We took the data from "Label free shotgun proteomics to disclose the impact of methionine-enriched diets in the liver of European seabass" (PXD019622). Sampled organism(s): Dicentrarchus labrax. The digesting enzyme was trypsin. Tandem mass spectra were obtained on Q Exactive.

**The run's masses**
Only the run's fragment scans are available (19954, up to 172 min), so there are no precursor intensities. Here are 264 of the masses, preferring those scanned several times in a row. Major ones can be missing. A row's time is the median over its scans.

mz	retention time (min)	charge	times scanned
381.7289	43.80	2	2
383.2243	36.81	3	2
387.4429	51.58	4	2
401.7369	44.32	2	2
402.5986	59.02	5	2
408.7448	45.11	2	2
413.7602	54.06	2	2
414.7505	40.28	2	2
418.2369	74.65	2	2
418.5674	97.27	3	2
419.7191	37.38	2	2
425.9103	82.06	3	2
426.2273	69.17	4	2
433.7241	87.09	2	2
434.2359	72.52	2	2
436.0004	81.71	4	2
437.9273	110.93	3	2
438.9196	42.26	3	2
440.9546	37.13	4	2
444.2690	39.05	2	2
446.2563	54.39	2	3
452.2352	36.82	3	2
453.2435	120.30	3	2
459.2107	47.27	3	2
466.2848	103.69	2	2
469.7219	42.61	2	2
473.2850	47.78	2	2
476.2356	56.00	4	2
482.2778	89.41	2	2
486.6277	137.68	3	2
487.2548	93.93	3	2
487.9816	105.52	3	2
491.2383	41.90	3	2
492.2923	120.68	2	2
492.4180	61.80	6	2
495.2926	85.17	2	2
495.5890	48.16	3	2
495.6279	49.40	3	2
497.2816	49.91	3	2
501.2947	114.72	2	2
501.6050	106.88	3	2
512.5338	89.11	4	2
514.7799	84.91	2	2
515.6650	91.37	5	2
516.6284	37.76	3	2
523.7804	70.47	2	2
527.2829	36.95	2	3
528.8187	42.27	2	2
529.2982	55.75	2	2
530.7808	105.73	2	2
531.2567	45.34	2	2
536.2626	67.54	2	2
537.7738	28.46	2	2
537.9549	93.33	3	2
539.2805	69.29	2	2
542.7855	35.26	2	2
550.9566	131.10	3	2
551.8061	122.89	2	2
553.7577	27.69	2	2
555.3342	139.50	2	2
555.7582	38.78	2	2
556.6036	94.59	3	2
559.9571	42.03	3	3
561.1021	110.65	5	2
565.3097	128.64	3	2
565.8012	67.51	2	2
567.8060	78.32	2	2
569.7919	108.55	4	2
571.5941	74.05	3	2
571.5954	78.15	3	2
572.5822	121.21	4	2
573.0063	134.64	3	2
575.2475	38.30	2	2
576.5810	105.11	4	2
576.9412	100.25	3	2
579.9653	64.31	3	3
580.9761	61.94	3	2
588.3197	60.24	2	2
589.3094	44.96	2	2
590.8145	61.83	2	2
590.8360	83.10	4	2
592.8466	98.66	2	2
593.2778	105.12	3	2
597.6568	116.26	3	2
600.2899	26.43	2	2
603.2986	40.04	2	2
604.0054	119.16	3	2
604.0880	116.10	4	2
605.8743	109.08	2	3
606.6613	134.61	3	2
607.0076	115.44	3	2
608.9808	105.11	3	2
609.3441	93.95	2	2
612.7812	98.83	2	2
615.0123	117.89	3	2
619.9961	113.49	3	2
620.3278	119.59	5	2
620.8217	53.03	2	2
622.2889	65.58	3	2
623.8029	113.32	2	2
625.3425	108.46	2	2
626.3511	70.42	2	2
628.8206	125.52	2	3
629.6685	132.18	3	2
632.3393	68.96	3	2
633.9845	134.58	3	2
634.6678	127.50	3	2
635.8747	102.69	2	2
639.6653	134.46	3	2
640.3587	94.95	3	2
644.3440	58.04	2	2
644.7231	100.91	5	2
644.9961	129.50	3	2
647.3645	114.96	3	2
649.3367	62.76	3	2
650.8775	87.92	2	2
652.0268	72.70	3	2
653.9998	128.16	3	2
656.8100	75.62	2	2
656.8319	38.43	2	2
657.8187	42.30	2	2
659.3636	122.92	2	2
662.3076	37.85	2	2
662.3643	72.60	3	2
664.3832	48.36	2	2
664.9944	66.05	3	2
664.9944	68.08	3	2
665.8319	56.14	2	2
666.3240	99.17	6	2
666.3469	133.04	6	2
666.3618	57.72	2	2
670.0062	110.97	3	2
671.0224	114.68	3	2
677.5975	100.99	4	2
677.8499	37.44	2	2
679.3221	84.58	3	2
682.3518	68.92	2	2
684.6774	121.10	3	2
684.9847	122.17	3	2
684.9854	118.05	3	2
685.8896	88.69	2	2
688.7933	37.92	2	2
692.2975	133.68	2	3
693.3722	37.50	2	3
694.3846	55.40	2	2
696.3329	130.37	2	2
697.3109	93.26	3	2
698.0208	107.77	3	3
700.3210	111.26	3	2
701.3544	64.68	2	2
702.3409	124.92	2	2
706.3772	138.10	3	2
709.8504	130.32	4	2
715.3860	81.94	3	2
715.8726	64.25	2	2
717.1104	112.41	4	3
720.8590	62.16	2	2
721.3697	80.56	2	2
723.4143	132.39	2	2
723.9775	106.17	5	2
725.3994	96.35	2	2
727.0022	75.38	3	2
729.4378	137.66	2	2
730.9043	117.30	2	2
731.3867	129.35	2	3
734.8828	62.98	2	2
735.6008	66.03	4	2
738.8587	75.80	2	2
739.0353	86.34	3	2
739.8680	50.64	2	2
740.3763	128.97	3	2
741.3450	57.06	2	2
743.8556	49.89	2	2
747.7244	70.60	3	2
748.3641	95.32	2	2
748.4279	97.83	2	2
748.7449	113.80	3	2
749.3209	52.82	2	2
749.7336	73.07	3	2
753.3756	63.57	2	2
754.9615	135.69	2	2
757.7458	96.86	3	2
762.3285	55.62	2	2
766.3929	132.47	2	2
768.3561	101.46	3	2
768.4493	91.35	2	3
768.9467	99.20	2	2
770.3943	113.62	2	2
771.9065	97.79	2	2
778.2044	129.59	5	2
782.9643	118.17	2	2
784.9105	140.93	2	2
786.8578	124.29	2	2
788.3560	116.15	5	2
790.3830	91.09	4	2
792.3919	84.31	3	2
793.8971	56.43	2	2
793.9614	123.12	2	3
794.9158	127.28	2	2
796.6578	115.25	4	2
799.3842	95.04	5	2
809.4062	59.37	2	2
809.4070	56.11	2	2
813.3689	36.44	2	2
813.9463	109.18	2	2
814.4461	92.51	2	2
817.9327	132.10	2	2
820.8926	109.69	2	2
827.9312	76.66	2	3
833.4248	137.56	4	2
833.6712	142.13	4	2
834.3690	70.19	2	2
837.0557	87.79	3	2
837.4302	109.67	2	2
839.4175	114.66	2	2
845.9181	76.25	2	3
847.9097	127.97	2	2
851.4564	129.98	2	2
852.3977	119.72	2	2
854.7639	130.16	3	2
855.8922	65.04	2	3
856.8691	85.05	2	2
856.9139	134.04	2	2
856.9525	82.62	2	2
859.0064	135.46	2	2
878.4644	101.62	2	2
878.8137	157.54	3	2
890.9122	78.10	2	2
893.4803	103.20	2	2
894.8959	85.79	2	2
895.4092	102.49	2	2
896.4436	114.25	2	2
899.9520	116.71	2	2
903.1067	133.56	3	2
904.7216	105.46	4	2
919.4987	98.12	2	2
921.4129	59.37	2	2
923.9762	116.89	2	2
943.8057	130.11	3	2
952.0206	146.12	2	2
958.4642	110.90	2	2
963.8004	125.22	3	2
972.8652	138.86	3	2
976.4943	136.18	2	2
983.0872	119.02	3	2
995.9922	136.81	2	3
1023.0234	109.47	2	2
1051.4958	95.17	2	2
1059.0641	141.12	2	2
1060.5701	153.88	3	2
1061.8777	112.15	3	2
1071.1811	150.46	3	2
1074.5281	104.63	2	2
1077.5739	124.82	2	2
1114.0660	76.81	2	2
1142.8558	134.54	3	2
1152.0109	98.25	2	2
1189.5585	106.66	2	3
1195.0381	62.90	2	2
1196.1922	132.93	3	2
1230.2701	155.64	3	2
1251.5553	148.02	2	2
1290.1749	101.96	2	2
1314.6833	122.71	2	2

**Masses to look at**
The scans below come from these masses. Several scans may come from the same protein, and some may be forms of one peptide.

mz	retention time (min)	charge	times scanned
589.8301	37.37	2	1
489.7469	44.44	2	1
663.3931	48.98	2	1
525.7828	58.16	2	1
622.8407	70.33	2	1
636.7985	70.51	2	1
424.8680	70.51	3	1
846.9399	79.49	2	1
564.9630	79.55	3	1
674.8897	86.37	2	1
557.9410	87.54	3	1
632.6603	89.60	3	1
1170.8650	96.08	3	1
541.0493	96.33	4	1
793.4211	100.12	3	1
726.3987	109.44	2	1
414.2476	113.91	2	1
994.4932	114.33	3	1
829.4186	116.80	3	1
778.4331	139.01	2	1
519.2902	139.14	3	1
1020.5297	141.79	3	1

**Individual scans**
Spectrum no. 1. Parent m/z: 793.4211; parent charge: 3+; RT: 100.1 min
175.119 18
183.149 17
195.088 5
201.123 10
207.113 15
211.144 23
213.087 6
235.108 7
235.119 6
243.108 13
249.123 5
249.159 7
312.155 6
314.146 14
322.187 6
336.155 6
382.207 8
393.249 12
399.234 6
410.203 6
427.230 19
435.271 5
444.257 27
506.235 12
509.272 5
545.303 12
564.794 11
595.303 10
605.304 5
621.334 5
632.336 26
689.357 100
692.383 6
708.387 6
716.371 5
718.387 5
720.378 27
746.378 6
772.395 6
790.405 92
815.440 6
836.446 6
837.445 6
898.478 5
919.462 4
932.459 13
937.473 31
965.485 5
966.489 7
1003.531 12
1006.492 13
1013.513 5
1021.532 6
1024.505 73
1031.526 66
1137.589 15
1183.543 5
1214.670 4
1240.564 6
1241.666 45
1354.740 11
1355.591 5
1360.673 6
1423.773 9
Sequence: AGNALVGHPDVPLISFTGSTPTAR
Probability correct: 0.99
From: 2-aminomuconic semialdehyde dehydrogenase (aldh8a1, A0A8C4E694)
Annotation:
mz,ion
175.12,y1+
183.15,int(PL-CO)
195.09,int(GH)
201.12,int(IS)
207.11,int(SF-CO)
211.14,int(PL)
213.09,int(PD)
235.11,int(SF)
235.12,int(HP)
243.11,b3+
249.12,int(FT)
312.16,int(PDV)
314.15,b4+
336.16,int(SFT)
399.23,a5+
410.20,b5-NH3+
427.23,b5+
444.26,y4+
509.27,b6-NH3+
545.30,y5+
564.79,b12++
621.33,b13++
632.34,y6+
689.36,y7+
692.38,a8+
720.38,b8+
772.40,y8-H2O+
790.41,y8+
836.45,b17-H2O++
898.48,y17++
919.46,y9-H2O+
932.46,b10+
937.47,y9+
1003.53,a11+
1006.49,y10-H2O+
1013.51,b11-H2O+
1024.51,y10+
1031.53,b11+
1137.59,y11+
1241.67,b13+
1354.74,b14+
1423.77,b15-H2O+

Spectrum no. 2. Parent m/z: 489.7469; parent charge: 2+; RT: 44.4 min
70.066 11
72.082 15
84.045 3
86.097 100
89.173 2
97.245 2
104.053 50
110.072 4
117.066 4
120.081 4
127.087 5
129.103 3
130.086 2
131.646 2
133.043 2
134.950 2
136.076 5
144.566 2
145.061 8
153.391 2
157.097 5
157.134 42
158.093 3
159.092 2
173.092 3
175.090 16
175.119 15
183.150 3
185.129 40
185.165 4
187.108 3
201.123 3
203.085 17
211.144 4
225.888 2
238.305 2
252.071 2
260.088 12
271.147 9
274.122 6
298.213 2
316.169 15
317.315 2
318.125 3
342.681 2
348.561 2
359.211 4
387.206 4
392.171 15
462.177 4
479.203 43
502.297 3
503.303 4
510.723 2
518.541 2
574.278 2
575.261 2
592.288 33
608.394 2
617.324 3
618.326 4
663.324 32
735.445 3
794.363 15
Sequence: LAMALSGC[+57.0215]R
Probability correct: 0.99
From: (S)-2-hydroxy-acid oxidase (hao1, A0A8C4EIC0)
Annotation:
mz,ion
86.10,Imm-L/I
104.05,Imm-M
117.07,int(SG-CO)
133.04,Imm-C(cam)
145.06,int(SG)
157.13,a2+
158.09,y1-NH3+
175.09,int(AM-CO)
175.12,y1+
185.13,b2+
201.12,int(LS)
203.09,int(AM)
274.12,int(AMA)
316.17,b3+
318.13,y2-NH3+
359.21,a4+
387.21,b4+
392.17,y3+
462.18,y4-NH3+
479.20,y4+
574.28,y5-H2O+
575.26,y5-NH3+
592.29,y5+
663.32,y6+
794.36,y7+

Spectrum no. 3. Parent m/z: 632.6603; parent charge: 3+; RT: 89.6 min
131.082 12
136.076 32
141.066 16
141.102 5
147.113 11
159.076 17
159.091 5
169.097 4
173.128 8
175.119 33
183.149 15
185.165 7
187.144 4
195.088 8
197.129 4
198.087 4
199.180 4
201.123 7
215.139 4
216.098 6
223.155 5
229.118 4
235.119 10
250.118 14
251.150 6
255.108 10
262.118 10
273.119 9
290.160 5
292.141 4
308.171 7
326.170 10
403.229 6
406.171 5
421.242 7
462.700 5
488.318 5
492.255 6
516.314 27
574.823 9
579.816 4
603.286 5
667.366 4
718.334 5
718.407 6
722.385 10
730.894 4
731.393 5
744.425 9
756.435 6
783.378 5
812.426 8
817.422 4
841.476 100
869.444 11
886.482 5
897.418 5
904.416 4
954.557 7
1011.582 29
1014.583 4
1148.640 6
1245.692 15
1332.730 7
Sequence: GTNYQSPHGIPIDLLDR
Probability correct: 0.99
From: RuvB-like helicase (ruvbl2, A0A8C4E2H6)
Annotation:
mz,ion
131.08,a2+
136.08,Imm-Y
141.07,b2-H2O+
159.08,b2+
175.12,y1+
195.09,int(HG)
198.09,int(TN-H2O)
201.12,int(ID-CO)
216.10,int(TN)
229.12,int(ID)
235.12,int(PH)
255.11,b3-H2O+
273.12,b3+
292.14,int(PHG)
308.17,int(HGI)
326.17,int(PID)
403.23,y3+
406.17,int(NYQ)
421.24,y7++
462.70,b9-H2O++
516.31,y4+
574.82,y10++
667.37,int(PIDLLD)
722.39,y13-NH3++
730.89,y13++
731.39,y13++ isotope
744.43,y6+
812.43,y14++
841.48,y7+
869.44,y15++
954.56,y8+
1011.58,y9+
1148.64,y10+
1245.69,y11+
1332.73,y12+

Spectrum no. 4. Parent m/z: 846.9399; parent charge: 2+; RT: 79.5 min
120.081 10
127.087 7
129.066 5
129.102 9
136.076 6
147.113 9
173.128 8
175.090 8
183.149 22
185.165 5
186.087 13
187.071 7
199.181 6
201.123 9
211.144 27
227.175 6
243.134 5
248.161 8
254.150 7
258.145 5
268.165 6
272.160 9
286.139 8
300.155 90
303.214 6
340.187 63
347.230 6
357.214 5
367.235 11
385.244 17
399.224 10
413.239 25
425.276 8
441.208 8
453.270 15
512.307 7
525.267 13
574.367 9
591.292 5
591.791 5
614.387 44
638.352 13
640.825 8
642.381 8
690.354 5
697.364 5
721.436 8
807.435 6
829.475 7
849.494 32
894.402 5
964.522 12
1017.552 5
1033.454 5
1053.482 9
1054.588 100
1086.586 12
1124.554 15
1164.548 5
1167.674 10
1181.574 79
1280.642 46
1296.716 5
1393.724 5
Sequence: ADLIVGC[+57.0215]DGAFSAIRK
Probability correct: 0.99
From: Kynurenine 3-monooxygenase (KMO, A0A8C4GT33)
Annotation:
mz,ion
120.08,Imm-F
129.07,int(GA)
129.10,y1-H2O+
147.11,y1+
187.07,b2+
199.18,int(LI-CO)
227.18,int(LI)
272.16,a3+
300.16,b3+
303.21,y2+
385.24,a4+
413.24,b4+
512.31,b5+
574.37,y5+
591.29,y11++
591.79,y11++ isotope
640.83,y12++
697.36,y13++
721.44,y6+
849.49,y8+
964.52,y9+
1124.55,y10+
1164.55,y11-NH3+
1181.57,y11+
1280.64,y12+
1393.72,y13+

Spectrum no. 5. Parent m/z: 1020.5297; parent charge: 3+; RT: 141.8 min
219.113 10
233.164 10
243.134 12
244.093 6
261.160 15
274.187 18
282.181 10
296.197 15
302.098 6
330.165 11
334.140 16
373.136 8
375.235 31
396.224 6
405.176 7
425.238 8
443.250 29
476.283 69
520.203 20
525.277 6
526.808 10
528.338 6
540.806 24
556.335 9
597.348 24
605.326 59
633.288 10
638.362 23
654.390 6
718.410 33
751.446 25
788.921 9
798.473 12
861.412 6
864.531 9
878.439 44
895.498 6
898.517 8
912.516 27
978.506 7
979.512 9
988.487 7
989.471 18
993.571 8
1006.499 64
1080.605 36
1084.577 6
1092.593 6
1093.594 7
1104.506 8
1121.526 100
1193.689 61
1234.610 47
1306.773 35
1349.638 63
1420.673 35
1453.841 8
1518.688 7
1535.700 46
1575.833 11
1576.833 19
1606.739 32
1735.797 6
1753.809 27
Sequence: LSLELGGKNPALIFADADLDQC[+57.0215]IETTVR
Probability correct: 0.99
From: 2-aminomuconic semialdehyde dehydrogenase (aldh8a1, A0A8C4E694)
Annotation:
mz,ion
219.11,int(FA)
233.16,int(IF-CO)
243.13,int(LE)
244.09,int(DQ)
261.16,int(IF)
274.19,y2+
282.18,int(PAL)
296.20,b3-H2O+
302.10,int(DAD)
330.17,int(SLE)
334.14,int(FAD)
373.14,int(ADAD)
375.24,y3+
396.22,int(NPAL)
405.18,int(FADA)
425.24,b4-H2O+
443.25,b4+
476.28,y4+
528.34,a5+
540.81,b11++
556.34,b5+
597.35,b12++
605.33,y5+
718.41,y6+
798.47,b8+
861.41,y7-NH3+
878.44,y7+
912.52,b9+
988.49,y8-H2O+
989.47,y8-NH3+
1006.50,y8+
1080.61,b11+
1104.51,y9-NH3+
1121.53,y9+
1193.69,b12+
1234.61,y10+
1306.77,b13+
1349.64,y11+
1420.67,y12+
1453.84,b14+
1518.69,y13-NH3+
1535.70,y13+
1606.74,y14+
1735.80,y15-H2O+
1753.81,y15+

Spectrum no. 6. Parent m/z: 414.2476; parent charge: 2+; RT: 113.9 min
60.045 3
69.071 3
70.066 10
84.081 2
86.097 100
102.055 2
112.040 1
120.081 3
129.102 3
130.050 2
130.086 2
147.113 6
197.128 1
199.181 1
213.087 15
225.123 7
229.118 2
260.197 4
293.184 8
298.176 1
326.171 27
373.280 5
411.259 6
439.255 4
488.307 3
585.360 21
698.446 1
Sequence: [+42.0106]-SIPDLIK
Probability correct: 0.75
Alternatives: [+42.0106]-SLPDILK (confidence 0.20); [+42.0106]-SLPDLLK (confidence 0.05)
From: Thymidine phosphorylase (A0A8P4GJB3)
Annotation, taking the likeliest candidate:
mz,ion
60.05,Imm-S
70.07,Imm-P
84.08,Imm-K-NH3
86.10,Imm-L/I
102.06,a1+
129.10,y1-H2O+
130.05,b1+
130.09,y1-NH3+
147.11,y1+
213.09,int(PD)
225.12,b2-H2O+
229.12,int(DL)
260.20,y2+
293.18,y5++
326.17,int(IPD)
373.28,y3+
439.26,int(IPDL)
488.31,y4+
585.36,y5+
698.45,y6+

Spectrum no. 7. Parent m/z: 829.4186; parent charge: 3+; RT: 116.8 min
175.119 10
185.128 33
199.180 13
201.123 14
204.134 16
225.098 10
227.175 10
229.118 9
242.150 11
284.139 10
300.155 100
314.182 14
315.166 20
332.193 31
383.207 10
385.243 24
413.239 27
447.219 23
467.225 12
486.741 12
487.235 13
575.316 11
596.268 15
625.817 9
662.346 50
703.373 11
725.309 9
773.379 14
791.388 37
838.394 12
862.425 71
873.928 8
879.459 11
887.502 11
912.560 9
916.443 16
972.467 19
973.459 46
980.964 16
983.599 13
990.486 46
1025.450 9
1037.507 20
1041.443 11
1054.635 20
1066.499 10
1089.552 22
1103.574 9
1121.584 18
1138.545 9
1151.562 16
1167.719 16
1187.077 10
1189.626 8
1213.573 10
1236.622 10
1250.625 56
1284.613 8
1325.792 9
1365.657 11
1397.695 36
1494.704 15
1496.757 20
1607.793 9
Sequence: LADLLESHLEEFVQAESKDQGK
Probability correct: 0.99
From: 2-aminomuconic semialdehyde dehydrogenase (aldh8a1, A0A8C4E694)
Annotation:
mz,ion
185.13,b2+
199.18,int(LL-CO)
201.12,int(DL-CO)
204.13,y2+
225.10,int(SH)
227.18,int(LL)
229.12,int(DL)
300.16,b3+
314.18,y3-H2O+
315.17,y3-NH3+
332.19,y3+
385.24,a4+
413.24,b4+
447.22,y4+
467.23,int(LESH)
486.74,y9-H2O++
487.24,y9-NH3++
575.32,y5+
625.82,b11++
662.35,y6+
773.38,y7-H2O+
791.39,y7+
862.43,y8+
879.46,b8+
916.44,y16++
972.47,y9-H2O+
973.46,y9-NH3+
980.96,y17++
990.49,y9+
1037.51,y18++
1089.55,y10+
1103.57,b10-H2O+
1121.58,b10+
1151.56,y20++
1187.08,y21++
1236.62,y11+
1250.63,b11+
1365.66,y12+
1397.70,b12+
1494.70,y13+
1496.76,b13+
1607.79,y14+

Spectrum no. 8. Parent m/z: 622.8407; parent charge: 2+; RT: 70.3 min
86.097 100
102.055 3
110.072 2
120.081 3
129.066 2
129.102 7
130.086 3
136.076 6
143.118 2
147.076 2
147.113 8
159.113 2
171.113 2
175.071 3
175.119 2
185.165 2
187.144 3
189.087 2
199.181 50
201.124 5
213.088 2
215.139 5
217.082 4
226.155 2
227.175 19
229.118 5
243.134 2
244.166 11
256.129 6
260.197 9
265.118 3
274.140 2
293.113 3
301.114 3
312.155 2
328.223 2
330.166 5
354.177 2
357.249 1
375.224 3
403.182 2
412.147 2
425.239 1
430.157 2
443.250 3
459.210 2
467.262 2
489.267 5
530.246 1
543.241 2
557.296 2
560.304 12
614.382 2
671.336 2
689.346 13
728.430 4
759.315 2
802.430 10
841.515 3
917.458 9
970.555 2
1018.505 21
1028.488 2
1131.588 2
Sequence: ILTDIEANDLK
Probability correct: 0.99
From: 5-phosphohydroxy-L-lysine phospho-lyase (phykpl, A0A8C4FDV3)
Annotation:
mz,ion
86.10,Imm-L/I
102.06,Imm-E
129.10,y1-H2O+
130.09,y1-NH3+
147.11,y1+
187.14,int(LT-CO)
189.09,int(TD-CO)
199.18,a2+
201.12,int(DI-CO)
215.14,int(LT)
217.08,int(TD)
227.18,b2+
229.12,int(DI)
243.13,int(IE)
260.20,y2+
301.11,int(AND)
312.16,int(LTD-H2O)
328.22,b3+
330.17,int(LTD)
375.22,y3+
425.24,b4-H2O+
430.16,int(EAND)
443.25,b4+
459.21,int(TDIE)
489.27,y4+
557.30,y10-H2O++
560.30,y5+
671.34,y6-H2O+
689.35,y6+
802.43,y7+
917.46,y8+
1018.51,y9+
1131.59,y10+

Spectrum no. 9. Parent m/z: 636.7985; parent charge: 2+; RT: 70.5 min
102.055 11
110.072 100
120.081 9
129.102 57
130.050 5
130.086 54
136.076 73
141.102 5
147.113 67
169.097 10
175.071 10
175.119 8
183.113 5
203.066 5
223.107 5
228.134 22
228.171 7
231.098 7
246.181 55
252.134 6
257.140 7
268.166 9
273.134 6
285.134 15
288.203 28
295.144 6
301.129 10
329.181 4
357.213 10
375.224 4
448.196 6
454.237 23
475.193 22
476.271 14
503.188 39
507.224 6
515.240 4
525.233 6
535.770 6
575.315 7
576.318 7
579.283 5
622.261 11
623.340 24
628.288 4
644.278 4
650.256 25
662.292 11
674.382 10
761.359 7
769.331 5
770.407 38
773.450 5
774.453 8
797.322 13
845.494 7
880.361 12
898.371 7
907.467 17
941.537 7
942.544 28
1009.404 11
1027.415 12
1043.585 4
Sequence: DSYHFFTEVK
Probability correct: 0.99
From: 2-aminomuconic semialdehyde dehydrogenase (aldh8a1, A0A8C4E694)
Annotation:
mz,ion
102.06,Imm-E
110.07,Imm-H
120.08,Imm-F
129.10,y1-H2O+
130.09,y1-NH3+
136.08,Imm-Y
147.11,y1+
175.07,a2+
203.07,b2+
228.17,y2-H2O+
231.10,int(TE)
246.18,y2+
257.14,int(HF-CO)
273.13,int(YH-CO)
285.13,int(HF)
295.14,int(FF)
301.13,int(YH)
357.21,y3-H2O+
375.22,y3+
448.20,int(YHF)
454.24,y7++
475.19,a4+
476.27,y4+
503.19,b4+
525.23,int(FFTE)
535.77,y8++
579.28,y9++
622.26,a5+
623.34,y5+
628.29,p-NH3++
650.26,b5+
769.33,a6+
770.41,y6+
797.32,b6+
880.36,b7-H2O+
898.37,b7+
907.47,y7+
1009.40,b8-H2O+
1027.42,b8+
Likely also present: INTPAVVTADLR, charge 2, m/z 635.36; its peaks: y1+ 175.12, b2+ 228.13, y2+ 288.20, b3+ 329.18, y5+ 575.32, y6+ 674.38, y7+ 773.45, y9+ 941.54

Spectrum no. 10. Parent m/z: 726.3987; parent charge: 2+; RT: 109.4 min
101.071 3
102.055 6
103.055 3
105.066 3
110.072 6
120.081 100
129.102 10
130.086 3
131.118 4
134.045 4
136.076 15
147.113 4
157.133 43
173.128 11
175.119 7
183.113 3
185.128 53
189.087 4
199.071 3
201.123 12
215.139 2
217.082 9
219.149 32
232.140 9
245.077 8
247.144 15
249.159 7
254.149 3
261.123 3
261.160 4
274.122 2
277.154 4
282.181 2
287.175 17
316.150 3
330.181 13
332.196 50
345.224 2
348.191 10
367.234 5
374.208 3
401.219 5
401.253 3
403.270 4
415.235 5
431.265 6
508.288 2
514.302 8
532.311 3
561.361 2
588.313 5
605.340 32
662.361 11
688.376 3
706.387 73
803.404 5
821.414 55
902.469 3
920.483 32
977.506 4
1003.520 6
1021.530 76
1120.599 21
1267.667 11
Sequence: AIFVTVDTPYLGR
Probability correct: 0.99
From: (S)-2-hydroxy-acid oxidase (hao1, A0A8C4EIC0)
Annotation:
mz,ion
120.08,Imm-F
136.08,Imm-Y
157.13,a2+
173.13,int(VT-CO)
175.12,y1+
183.11,int(VT-H2O)
185.13,b2+
189.09,int(DT-CO)
199.07,int(DT-H2O)
201.12,int(VT)
217.08,int(DT)
219.15,int(FV-CO)
232.14,y2+
247.14,int(FV)
249.16,int(YL-CO)
261.12,int(PY)
261.16,int(IF)
277.15,int(YL)
316.15,int(TVD)
330.18,int(FVT-H2O)
332.20,b3+
345.22,y3+
348.19,int(FVT)
374.21,int(PYL)
403.27,a4+
431.27,b4+
508.29,y4+
514.30,b5-H2O+
532.31,b5+
588.31,y5-NH3+
605.34,y5+
688.38,y6-H2O+
706.39,y6+
803.40,y7-H2O+
821.41,y7+
902.47,y8-H2O+
920.48,y8+
1003.52,y9-H2O+
1021.53,y9+
1120.60,y10+
1267.67,y11+

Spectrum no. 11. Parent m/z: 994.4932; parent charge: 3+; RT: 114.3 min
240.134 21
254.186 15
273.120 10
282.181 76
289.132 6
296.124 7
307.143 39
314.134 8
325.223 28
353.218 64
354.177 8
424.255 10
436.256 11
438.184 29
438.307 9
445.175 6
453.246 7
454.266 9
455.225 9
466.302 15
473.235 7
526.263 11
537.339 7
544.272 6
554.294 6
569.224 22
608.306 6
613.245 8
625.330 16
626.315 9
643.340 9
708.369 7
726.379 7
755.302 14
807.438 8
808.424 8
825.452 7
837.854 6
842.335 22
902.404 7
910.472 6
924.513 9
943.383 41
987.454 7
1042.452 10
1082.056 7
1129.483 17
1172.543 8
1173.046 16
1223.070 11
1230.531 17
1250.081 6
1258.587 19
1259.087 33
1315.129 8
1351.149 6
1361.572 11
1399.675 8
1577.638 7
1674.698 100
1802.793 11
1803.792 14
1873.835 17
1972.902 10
Sequence: IAPAIATGNTVVAKPSEMTSVTSWMMC[+57.0215]K
Probability correct: 0.99
From: 2-aminomuconic semialdehyde dehydrogenase (aldh8a1, A0A8C4E694)
Annotation:
mz,ion
240.13,int(APA)
254.19,a3+
273.12,int(TGN)
282.18,b3+
289.13,y2-H2O+
296.12,int(PSE-H2O)
307.14,y2+
314.13,int(PSE)
325.22,a4+
353.22,b4+
438.18,y3+
438.31,a5+
445.18,int(PSEM)
454.27,int(PAIAT)
466.30,b5+
537.34,b6+
569.22,y4+
755.30,y5+
837.85,y14++
842.34,y6+
943.38,y7+
1042.45,y8+
1129.48,y9+
1172.54,y21++
1173.05,y21++ isotope
1223.07,y22++
1230.53,y10+
1250.08,y23-NH3++
1258.59,y23++
1259.09,y23++ isotope
1315.13,y24++
1361.57,y11+
1577.64,y13+
1674.70,y14+
1802.79,y15+
1803.79,y15+ isotope
1873.84,y16+
1972.90,y17+

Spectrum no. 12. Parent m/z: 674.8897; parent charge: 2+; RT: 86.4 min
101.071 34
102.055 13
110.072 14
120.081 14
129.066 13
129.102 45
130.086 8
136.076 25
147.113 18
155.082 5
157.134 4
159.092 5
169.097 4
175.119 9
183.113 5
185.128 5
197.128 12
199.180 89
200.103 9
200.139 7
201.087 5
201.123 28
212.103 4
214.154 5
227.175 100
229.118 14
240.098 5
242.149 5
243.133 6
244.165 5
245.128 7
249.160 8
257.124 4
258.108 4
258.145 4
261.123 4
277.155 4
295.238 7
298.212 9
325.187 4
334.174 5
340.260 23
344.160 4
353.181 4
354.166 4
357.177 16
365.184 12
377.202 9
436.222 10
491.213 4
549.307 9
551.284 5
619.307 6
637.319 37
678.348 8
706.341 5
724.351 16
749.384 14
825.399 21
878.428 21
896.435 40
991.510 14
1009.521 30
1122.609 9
Sequence: LLIIATSPYTEK
Probability correct: 0.99
From: RuvB-like helicase (ruvbl2, A0A8C4E2H6)
Annotation:
mz,ion
102.06,Imm-E
129.10,y1-H2O+
130.09,y1-NH3+
136.08,Imm-Y
147.11,y1+
157.13,int(IA-CO)
185.13,int(IA)
199.18,a2+
227.18,b2+
258.15,y2-H2O+
261.12,int(PY)
298.21,int(IIA)
340.26,b3+
354.17,y6-NH3++
357.18,int(ATSP)
377.20,y3+
491.21,int(PYTE)
619.31,y5-H2O+
637.32,y5+
706.34,y6-H2O+
724.35,y6+
825.40,y7+
878.43,y8-H2O+
896.44,y8+
991.51,y9-H2O+
1009.52,y9+
1122.61,y10+

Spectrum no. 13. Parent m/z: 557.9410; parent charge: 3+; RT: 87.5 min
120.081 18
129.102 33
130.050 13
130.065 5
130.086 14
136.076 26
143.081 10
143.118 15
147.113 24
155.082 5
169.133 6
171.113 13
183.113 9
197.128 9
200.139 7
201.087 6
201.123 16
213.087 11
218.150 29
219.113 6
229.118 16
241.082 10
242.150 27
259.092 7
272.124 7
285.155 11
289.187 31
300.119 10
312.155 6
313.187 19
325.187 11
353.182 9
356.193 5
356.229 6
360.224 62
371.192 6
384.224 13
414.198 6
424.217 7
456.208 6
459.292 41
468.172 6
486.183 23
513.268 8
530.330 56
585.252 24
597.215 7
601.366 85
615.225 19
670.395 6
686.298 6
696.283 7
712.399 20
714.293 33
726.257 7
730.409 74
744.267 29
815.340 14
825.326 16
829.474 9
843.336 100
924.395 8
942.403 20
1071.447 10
Sequence: VPDSGEEEVEAAVAAAK
Probability correct: 0.95
Alternatives: PVDSGEEEVEAAVAAAK (confidence 0.05)
From: 2-aminomuconic semialdehyde dehydrogenase (aldh8a1, A0A8C4E694)
Annotation, taking the likeliest candidate:
mz,ion
129.10,y1-H2O+
130.09,y1-NH3+
143.08,int(AA)
143.12,int(AV-CO)
147.11,y1+
169.13,a2+
171.11,int(AV)
197.13,b2+
200.14,y2-H2O+
201.09,int(EA)
201.12,y2-NH3+
213.09,int(PD)
218.15,y2+
229.12,int(EV)
241.08,int(EE-H2O)
242.15,int(AAV)
259.09,int(EE)
272.12,int(EAA)
289.19,y3+
300.12,int(PDS)
312.16,b3+
313.19,int(AAVA)
360.22,y4+
371.19,int(VEAA)
456.21,b5+
459.29,y5+
486.18,int(PDSGE)
530.33,y6+
585.25,b6+
601.37,y7+
615.23,int(PDSGEE)
686.30,a7+
696.28,b7-H2O+
712.40,y8-H2O+
714.29,b7+
730.41,y8+
815.34,a8+
825.33,b8-H2O+
829.47,y9+
843.34,b8+
924.40,b9-H2O+
942.40,b9+
1071.45,b10+

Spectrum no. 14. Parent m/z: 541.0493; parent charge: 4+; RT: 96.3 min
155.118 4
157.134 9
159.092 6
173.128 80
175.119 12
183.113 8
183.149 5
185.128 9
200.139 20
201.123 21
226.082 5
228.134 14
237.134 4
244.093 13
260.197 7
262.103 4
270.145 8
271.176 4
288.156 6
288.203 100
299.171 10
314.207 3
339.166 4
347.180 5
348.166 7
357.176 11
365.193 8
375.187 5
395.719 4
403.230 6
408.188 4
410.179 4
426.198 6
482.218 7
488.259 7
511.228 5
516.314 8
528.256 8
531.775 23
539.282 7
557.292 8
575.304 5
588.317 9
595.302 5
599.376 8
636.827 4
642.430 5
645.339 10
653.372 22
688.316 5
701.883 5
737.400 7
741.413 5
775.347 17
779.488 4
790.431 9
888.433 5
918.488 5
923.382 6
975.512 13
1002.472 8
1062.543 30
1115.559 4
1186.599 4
Sequence: SLSSSLIAINISGGAHHLDLR
Probability correct: 0.99
From: Dipeptidyl peptidase 2 (dpp7, A0A8C4DQM6)
Annotation:
mz,ion
157.13,int(IA-CO)
173.13,a2+
175.12,y1+
183.11,b2-H2O+
185.13,int(IA)
200.14,int(IN-CO)
201.12,b2+
228.13,int(IN)
244.09,int(SSS-H2O)
262.10,int(SSS)
270.15,b3-H2O+
271.18,y2-NH3+
288.16,b3+
288.20,y2+
299.17,int(AIN)
314.21,int(SLI)
357.18,b4-H2O+
375.19,b4+
395.72,y6++
403.23,y3+
488.26,y9++
516.31,y4+
531.78,y10++
557.29,b6-H2O+
575.30,b6+
588.32,y11++
636.83,y12-NH3++
645.34,y12++
653.37,y5+
701.88,y13++
737.40,y14++
741.41,b8-H2O+
790.43,y6+
918.49,y8+
975.51,y9+
1062.54,y10+

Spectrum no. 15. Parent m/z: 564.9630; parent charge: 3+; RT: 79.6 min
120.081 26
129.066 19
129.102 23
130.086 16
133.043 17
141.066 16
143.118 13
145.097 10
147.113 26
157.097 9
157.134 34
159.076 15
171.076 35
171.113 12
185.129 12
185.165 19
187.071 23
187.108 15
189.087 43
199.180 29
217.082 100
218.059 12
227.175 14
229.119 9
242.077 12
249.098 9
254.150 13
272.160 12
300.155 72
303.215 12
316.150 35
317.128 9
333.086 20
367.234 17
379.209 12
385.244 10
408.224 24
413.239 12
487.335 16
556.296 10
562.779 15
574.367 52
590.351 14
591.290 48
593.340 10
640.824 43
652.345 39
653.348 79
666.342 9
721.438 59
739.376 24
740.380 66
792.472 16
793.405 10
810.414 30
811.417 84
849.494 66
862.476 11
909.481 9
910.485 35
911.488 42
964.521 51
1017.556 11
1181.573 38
The same neutral mass as scan 4, at another charge and at about the same time. Shared peaks include that scan's y2+, y5+, y6+, y8+, y9+, y11+, y11++ and y12++.
Sequence: ADLIVGC[+57.0215]DGAFSAIRK
Probability correct: 0.99
From: Kynurenine 3-monooxygenase (KMO, A0A8C4GT33)
Annotation:
mz,ion
120.08,Imm-F
129.07,int(GA)
129.10,y1-H2O+
130.09,y1-NH3+
133.04,Imm-C(cam)
147.11,y1+
157.10,int(VG)
157.13,int(AI-CO)
159.08,a2+
185.13,int(AI)
187.07,b2+
199.18,int(LI-CO)
218.06,int(GC[+57.0215])
227.18,int(LI)
229.12,int(DL)
272.16,a3+
300.16,b3+
303.22,y2+
317.13,int(VGC[+57.0215])
333.09,int(GC[+57.0215]D)
385.24,a4+
413.24,b4+
487.34,y4+
562.78,y10++
574.37,y5+
591.29,y11++
640.82,y12++
721.44,y6+
792.47,y7+
811.42,y15++
849.49,y8+
964.52,y9+
1181.57,y11+

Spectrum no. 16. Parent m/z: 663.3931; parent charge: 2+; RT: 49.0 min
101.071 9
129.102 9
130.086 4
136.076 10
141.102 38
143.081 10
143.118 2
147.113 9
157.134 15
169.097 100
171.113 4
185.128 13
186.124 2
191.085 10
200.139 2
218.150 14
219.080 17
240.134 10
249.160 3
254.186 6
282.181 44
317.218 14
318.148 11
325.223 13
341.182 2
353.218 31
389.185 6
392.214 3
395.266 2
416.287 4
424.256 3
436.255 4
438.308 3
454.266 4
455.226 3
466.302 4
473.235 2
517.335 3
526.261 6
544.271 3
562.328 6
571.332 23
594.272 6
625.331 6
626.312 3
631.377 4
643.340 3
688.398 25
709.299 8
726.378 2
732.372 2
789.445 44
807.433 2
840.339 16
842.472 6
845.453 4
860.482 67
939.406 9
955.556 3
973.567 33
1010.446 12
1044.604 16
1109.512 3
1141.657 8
Against scan 11, this peptide measures about 1655.69 Da lighter. The peaks in common include scan 11's b3+, b4+ and b5+. Moved by the same mass: that scan's y15+ to 147.11 (y1+ here), y16+ to 218.15 (y2+ here), y17+ to 317.22 (y3+ here).
Sequence: IAPAIATGNTVVAK
Probability correct: 0.99
From: 2-aminomuconic semialdehyde dehydrogenase (aldh8a1, A0A8C4E694)
Annotation:
mz,ion
129.10,y1-H2O+
130.09,y1-NH3+
141.10,int(AP-CO)
143.12,int(VA-CO)
147.11,y1+
157.13,a2+
169.10,int(AP)
171.11,int(VA)
185.13,b2+
200.14,y2-H2O+
218.15,y2+
240.13,int(APA)
254.19,a3+
282.18,b3+
317.22,y3+
325.22,a4+
353.22,b4+
416.29,y4+
438.31,a5+
454.27,int(PAIAT)
466.30,b5+
517.34,y5+
562.33,y12-H2O++
571.33,y12++
631.38,y6+
688.40,y7+
789.45,y8+
842.47,y9-H2O+
860.48,y9+
955.56,y10-H2O+
973.57,y10+
1044.60,y11+
1141.66,y12+

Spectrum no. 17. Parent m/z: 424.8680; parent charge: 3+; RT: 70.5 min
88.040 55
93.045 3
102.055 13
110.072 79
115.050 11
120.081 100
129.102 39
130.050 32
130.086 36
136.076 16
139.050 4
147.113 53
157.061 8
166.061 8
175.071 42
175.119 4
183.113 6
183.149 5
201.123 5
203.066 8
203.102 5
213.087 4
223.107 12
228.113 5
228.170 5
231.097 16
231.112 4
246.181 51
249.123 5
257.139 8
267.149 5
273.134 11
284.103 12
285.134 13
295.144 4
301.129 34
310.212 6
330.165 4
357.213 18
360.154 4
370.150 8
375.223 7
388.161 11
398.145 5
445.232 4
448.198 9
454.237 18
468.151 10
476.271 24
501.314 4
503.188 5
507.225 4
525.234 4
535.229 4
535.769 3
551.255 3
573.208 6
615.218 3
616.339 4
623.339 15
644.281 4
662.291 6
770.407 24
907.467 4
The same neutral mass as scan 9, in a different charge state and at about the same time. The peaks in common include scan 9's y2+, y3+, y4+, y5+, y6+, y7+, y7++ and y8++.
Sequence: DSYHFFTEVK
Probability correct: 0.99
From: 2-aminomuconic semialdehyde dehydrogenase (aldh8a1, A0A8C4E694)
Annotation:
mz,ion
88.04,a1+
102.06,Imm-E
110.07,Imm-H
120.08,Imm-F
129.10,y1-H2O+
130.09,y1-NH3+
136.08,Imm-Y
147.11,y1+
175.07,a2+
203.07,b2+
203.10,int(TE-CO)
213.09,int(TE-H2O)
228.17,y2-H2O+
231.10,int(TE)
231.11,int(FT-H2O)
246.18,y2+
249.12,int(FT)
257.14,int(HF-CO)
267.15,int(FF-CO)
273.13,int(YH-CO)
285.13,int(HF)
295.14,int(FF)
301.13,int(YH)
330.17,int(TEV)
357.21,y3-H2O+
370.15,int(SYH-H2O)
375.22,y3+
388.16,int(SYH)
445.23,y7-H2O++
448.20,int(YHF)
454.24,y7++
476.27,y4+
503.19,b4+
525.23,int(FFTE)
535.23,int(SYHF)
535.77,y8++
623.34,y5+
770.41,y6+
907.47,y7+

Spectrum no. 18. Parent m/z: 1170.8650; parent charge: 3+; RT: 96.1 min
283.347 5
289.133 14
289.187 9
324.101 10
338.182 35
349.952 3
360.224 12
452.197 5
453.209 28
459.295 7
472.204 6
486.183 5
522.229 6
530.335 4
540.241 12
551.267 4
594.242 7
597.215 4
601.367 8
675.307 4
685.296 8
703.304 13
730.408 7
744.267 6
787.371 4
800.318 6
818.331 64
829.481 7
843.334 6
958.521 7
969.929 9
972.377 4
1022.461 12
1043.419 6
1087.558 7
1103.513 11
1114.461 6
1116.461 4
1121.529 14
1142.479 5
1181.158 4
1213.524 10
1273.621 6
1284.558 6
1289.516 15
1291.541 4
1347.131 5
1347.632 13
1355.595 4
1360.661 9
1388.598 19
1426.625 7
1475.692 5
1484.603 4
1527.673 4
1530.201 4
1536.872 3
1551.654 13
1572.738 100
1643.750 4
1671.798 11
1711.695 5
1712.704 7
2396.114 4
Relative to scan 13, the neutral mass is about 1838.77 Da heavier. The peaks in common include scan 13's y3+, y4+, y5+, y6+, y7+, y8+ and y9+.
Sequence: SHIDSYDPSTGEVYC[+57.0215]KVPDSGEEEVEAAVAAAK
Probability correct: 0.99
From: 2-aminomuconic semialdehyde dehydrogenase (aldh8a1, A0A8C4E694)
Annotation:
mz,ion
289.13,int(C[+57.0215]K)
289.19,y3+
324.10,int(YC[+57.0215])
338.18,b3+
360.22,y4+
452.20,int(YC[+57.0215]K)
453.21,b4+
459.30,y5+
472.20,int(PSTGE)
486.18,int(PDSGE)
522.23,b5-H2O+
530.34,y6+
540.24,b5+
551.27,int(VYC[+57.0215]K)
601.37,y7+
675.31,a6+
685.30,b6-H2O+
703.30,b6+
730.41,y8+
800.32,b7-H2O+
818.33,b7+
829.48,y9+
958.52,y10+
969.93,b17++
1087.56,y11+
1142.48,b11-H2O+
1273.62,y13+
1289.52,b12+
1347.13,y26++
1347.63,y26++ isotope
1360.66,y14+
1388.60,b13+
1475.69,y15+
1551.65,b14+
1572.74,y16+
1643.75,y31++
1671.80,y17+
1711.70,b15+
1712.70,b15+ isotope

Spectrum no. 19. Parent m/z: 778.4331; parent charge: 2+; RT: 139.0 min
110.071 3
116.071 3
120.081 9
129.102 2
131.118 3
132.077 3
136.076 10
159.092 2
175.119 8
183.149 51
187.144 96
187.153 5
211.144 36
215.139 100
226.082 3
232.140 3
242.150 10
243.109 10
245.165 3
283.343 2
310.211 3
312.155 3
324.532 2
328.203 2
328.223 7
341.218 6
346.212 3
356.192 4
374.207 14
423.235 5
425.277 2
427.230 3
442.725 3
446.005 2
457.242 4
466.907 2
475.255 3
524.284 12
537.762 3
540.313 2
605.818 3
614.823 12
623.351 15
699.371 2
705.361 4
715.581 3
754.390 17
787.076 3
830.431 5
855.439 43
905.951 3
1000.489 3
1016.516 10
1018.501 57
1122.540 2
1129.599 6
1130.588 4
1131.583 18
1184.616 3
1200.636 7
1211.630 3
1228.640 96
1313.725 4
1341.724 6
Sequence: TIIPLYTMVTFTR
Probability correct: 0.99
From: Kynurenine 3-monooxygenase (KMO, A0A8C4GT33)
Annotation:
mz,ion
120.08,Imm-F
136.08,Imm-Y
175.12,y1+
183.15,int(IP-CO)
187.14,a2+
211.14,int(IP)
215.14,b2+
310.21,b3-H2O+
328.22,b3+
374.21,int(PLY)
423.24,y3+
425.28,b4+
475.26,int(PLYT)
524.28,y4+
605.82,y10-H2O++
614.82,y10++
623.35,y5+
705.36,int(PLYTMV)
754.39,y6+
855.44,y7+
1000.49,y8-H2O+
1018.50,y8+
1131.58,y9+
1228.64,y10+
1341.72,y11+

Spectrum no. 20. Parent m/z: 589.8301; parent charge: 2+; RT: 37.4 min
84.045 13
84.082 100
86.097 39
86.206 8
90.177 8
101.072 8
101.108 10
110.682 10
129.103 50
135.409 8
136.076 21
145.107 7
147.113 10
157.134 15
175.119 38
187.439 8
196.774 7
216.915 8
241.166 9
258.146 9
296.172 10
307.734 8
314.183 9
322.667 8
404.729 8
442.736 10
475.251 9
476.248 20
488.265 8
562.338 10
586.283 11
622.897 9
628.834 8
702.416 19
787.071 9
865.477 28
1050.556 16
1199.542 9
Sequence: KGQYILSVDR
Probability correct: 0.99
From: Kynurenine 3-monooxygenase (KMO, A0A8C4GT33)
Annotation:
mz,ion
84.05,Imm-Q-NH3
84.08,Imm-K-NH3
86.10,Imm-L/I
101.07,Imm-Q
101.11,a1+
136.08,Imm-Y
175.12,y1+
296.17,b3-H2O+
314.18,b3+
476.25,y4+
488.27,y8-H2O++
702.42,y6+
865.48,y7+
1050.56,y9+

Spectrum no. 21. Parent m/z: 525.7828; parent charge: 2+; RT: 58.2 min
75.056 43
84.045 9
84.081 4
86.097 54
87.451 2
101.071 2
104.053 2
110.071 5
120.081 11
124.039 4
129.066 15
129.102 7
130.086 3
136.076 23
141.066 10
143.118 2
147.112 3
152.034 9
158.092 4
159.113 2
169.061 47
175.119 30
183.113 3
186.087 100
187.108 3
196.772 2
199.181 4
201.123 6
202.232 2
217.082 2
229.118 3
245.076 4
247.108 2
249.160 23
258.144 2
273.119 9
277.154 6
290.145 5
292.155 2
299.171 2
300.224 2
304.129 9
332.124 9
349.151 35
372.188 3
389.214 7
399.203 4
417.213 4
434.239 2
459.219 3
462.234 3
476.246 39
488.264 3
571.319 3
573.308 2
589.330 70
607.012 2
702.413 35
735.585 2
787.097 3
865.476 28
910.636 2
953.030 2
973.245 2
Against scan 20, the neutral mass is about 128.09 Da lighter. The peaks in common include scan 20's y1+, y4+, y6+ and y7+. Moved by the same mass: that scan's b3+ to 186.09 (b2+ here).
Sequence: GQYILSVDR
Probability correct: 0.99
From: Kynurenine 3-monooxygenase (KMO, A0A8C4GT33)
Annotation:
mz,ion
84.05,Imm-Q-NH3
86.10,Imm-L/I
101.07,Imm-Q
136.08,Imm-Y
158.09,a2+
159.11,int(SV-CO)
169.06,b2-NH3+
175.12,y1+
183.11,int(LS-H2O)
186.09,b2+
187.11,int(SV)
201.12,int(LS)
249.16,int(YI-CO)
273.12,y2-NH3+
277.15,int(YI)
290.15,y2+
332.12,b3-NH3+
349.15,b3+
372.19,y3-NH3+
389.21,y3+
434.24,a4+
459.22,y4-NH3+
462.23,b4+
476.25,y4+
488.26,y8-H2O++
571.32,y5-H2O+
589.33,y5+
702.41,y6+
865.48,y7+

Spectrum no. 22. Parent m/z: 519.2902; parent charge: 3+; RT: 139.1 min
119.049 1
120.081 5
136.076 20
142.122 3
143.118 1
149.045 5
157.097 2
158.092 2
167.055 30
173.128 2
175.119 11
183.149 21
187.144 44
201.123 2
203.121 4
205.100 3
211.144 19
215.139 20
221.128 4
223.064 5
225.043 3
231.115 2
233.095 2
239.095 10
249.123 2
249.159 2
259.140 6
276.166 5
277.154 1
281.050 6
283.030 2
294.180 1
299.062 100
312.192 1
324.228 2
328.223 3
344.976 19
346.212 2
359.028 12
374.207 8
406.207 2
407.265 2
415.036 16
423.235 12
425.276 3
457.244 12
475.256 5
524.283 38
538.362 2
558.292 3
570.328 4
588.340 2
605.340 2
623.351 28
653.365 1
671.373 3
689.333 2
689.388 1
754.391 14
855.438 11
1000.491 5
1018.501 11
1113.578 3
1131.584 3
The same neutral mass as scan 19, at another charge and at about the same time. Shared peaks include scan 19's y1+, y3+, y4+, y5+, y6+, y7+, y8+ and y9+.
Sequence: TIIPLYTMVTFTR
Probability correct: 0.99
From: Kynurenine 3-monooxygenase (KMO, A0A8C4GT33)
Annotation:
mz,ion
120.08,Imm-F
136.08,Imm-Y
158.09,y1-NH3+
173.13,int(VT-CO)
175.12,y1+
183.15,int(IP-CO)
187.14,a2+
201.12,int(VT)
203.12,int(MV-CO)
205.10,int(TM-CO)
211.14,int(IP)
215.14,b2+
221.13,int(TF-CO)
231.12,int(MV)
233.10,int(TM)
249.12,int(TF)
249.16,int(LY-CO)
259.14,y2-NH3+
276.17,y2+
277.15,int(LY)
324.23,int(IIP)
328.22,b3+
374.21,int(PLY)
406.21,y3-NH3+
407.27,b4-H2O+
423.24,y3+
425.28,b4+
475.26,int(PLYT)
524.28,y4+
538.36,b5+
605.34,y5-H2O+
623.35,y5+
754.39,y6+
855.44,y7+
1000.49,y8-H2O+
1018.50,y8+
1113.58,y9-H2O+
1131.58,y9+

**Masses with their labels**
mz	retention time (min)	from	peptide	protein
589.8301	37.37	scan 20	KGQYILSVDR	KMO
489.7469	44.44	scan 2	LAMALSGC[+57.0215]R	hao1
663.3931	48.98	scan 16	IAPAIATGNTVVAK	aldh8a1
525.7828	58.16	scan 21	GQYILSVDR	KMO
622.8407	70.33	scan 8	ILTDIEANDLK	phykpl
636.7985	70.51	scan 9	DSYHFFTEVK	aldh8a1
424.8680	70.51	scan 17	DSYHFFTEVK	aldh8a1
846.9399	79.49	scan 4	ADLIVGC[+57.0215]DGAFSAIRK	KMO
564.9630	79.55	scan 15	ADLIVGC[+57.0215]DGAFSAIRK	KMO
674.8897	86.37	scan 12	LLIIATSPYTEK	ruvbl2
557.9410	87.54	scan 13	VPDSGEEEVEAAVAAAK	aldh8a1
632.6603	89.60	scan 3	GTNYQSPHGIPIDLLDR	ruvbl2
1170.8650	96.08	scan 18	SHIDSYDPSTGEVYC[+57.0215]KVPDSGEEEVEAAVAAAK	aldh8a1
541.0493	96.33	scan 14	SLSSSLIAINISGGAHHLDLR	dpp7
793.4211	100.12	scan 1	AGNALVGHPDVPLISFTGSTPTAR	aldh8a1
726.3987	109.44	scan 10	AIFVTVDTPYLGR	hao1
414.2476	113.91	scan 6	[+42.0106]-SIPDLIK (I or L uncertain)	Thymidine phosphorylase (A0A8P4GJB3)
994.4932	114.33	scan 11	IAPAIATGNTVVAKPSEMTSVTSWMMC[+57.0215]K	aldh8a1
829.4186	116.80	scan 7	LADLLESHLEEFVQAESKDQGK	aldh8a1
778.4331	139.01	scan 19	TIIPLYTMVTFTR	KMO
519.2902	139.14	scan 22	TIIPLYTMVTFTR	KMO
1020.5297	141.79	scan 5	LSLELGGKNPALIFADADLDQC[+57.0215]IETTVR	aldh8a1

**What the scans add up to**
- Scans 1, 5, 7, 9, 11, 13, 16, 17 and 18: 8 peptides of 2-aminomuconic semialdehyde dehydrogenase (aldh8a1, A0A8C4E694). These scans cover residues 22-54, 75-96, 164-191, 213-236, 249-276 and 471-480 of its 486 residues.
- Scans 2 and 10: 2 peptides of (S)-2-hydroxy-acid oxidase (hao1, A0A8C4EIC0). These scans cover residues 158-170 and 345-353 of its 372 residues.
- Scans 3 and 12: 2 peptides of RuvB-like helicase (ruvbl2, A0A8C4E2H6). These scans cover residues 336-364 of its 462 residues.
- Scans 4, 15, 19, 20, 21 and 22: 4 peptides of Kynurenine 3-monooxygenase (KMO, A0A8C4GT33). These scans cover residues 110-119, 168-183 and 414-426 of its 489 residues.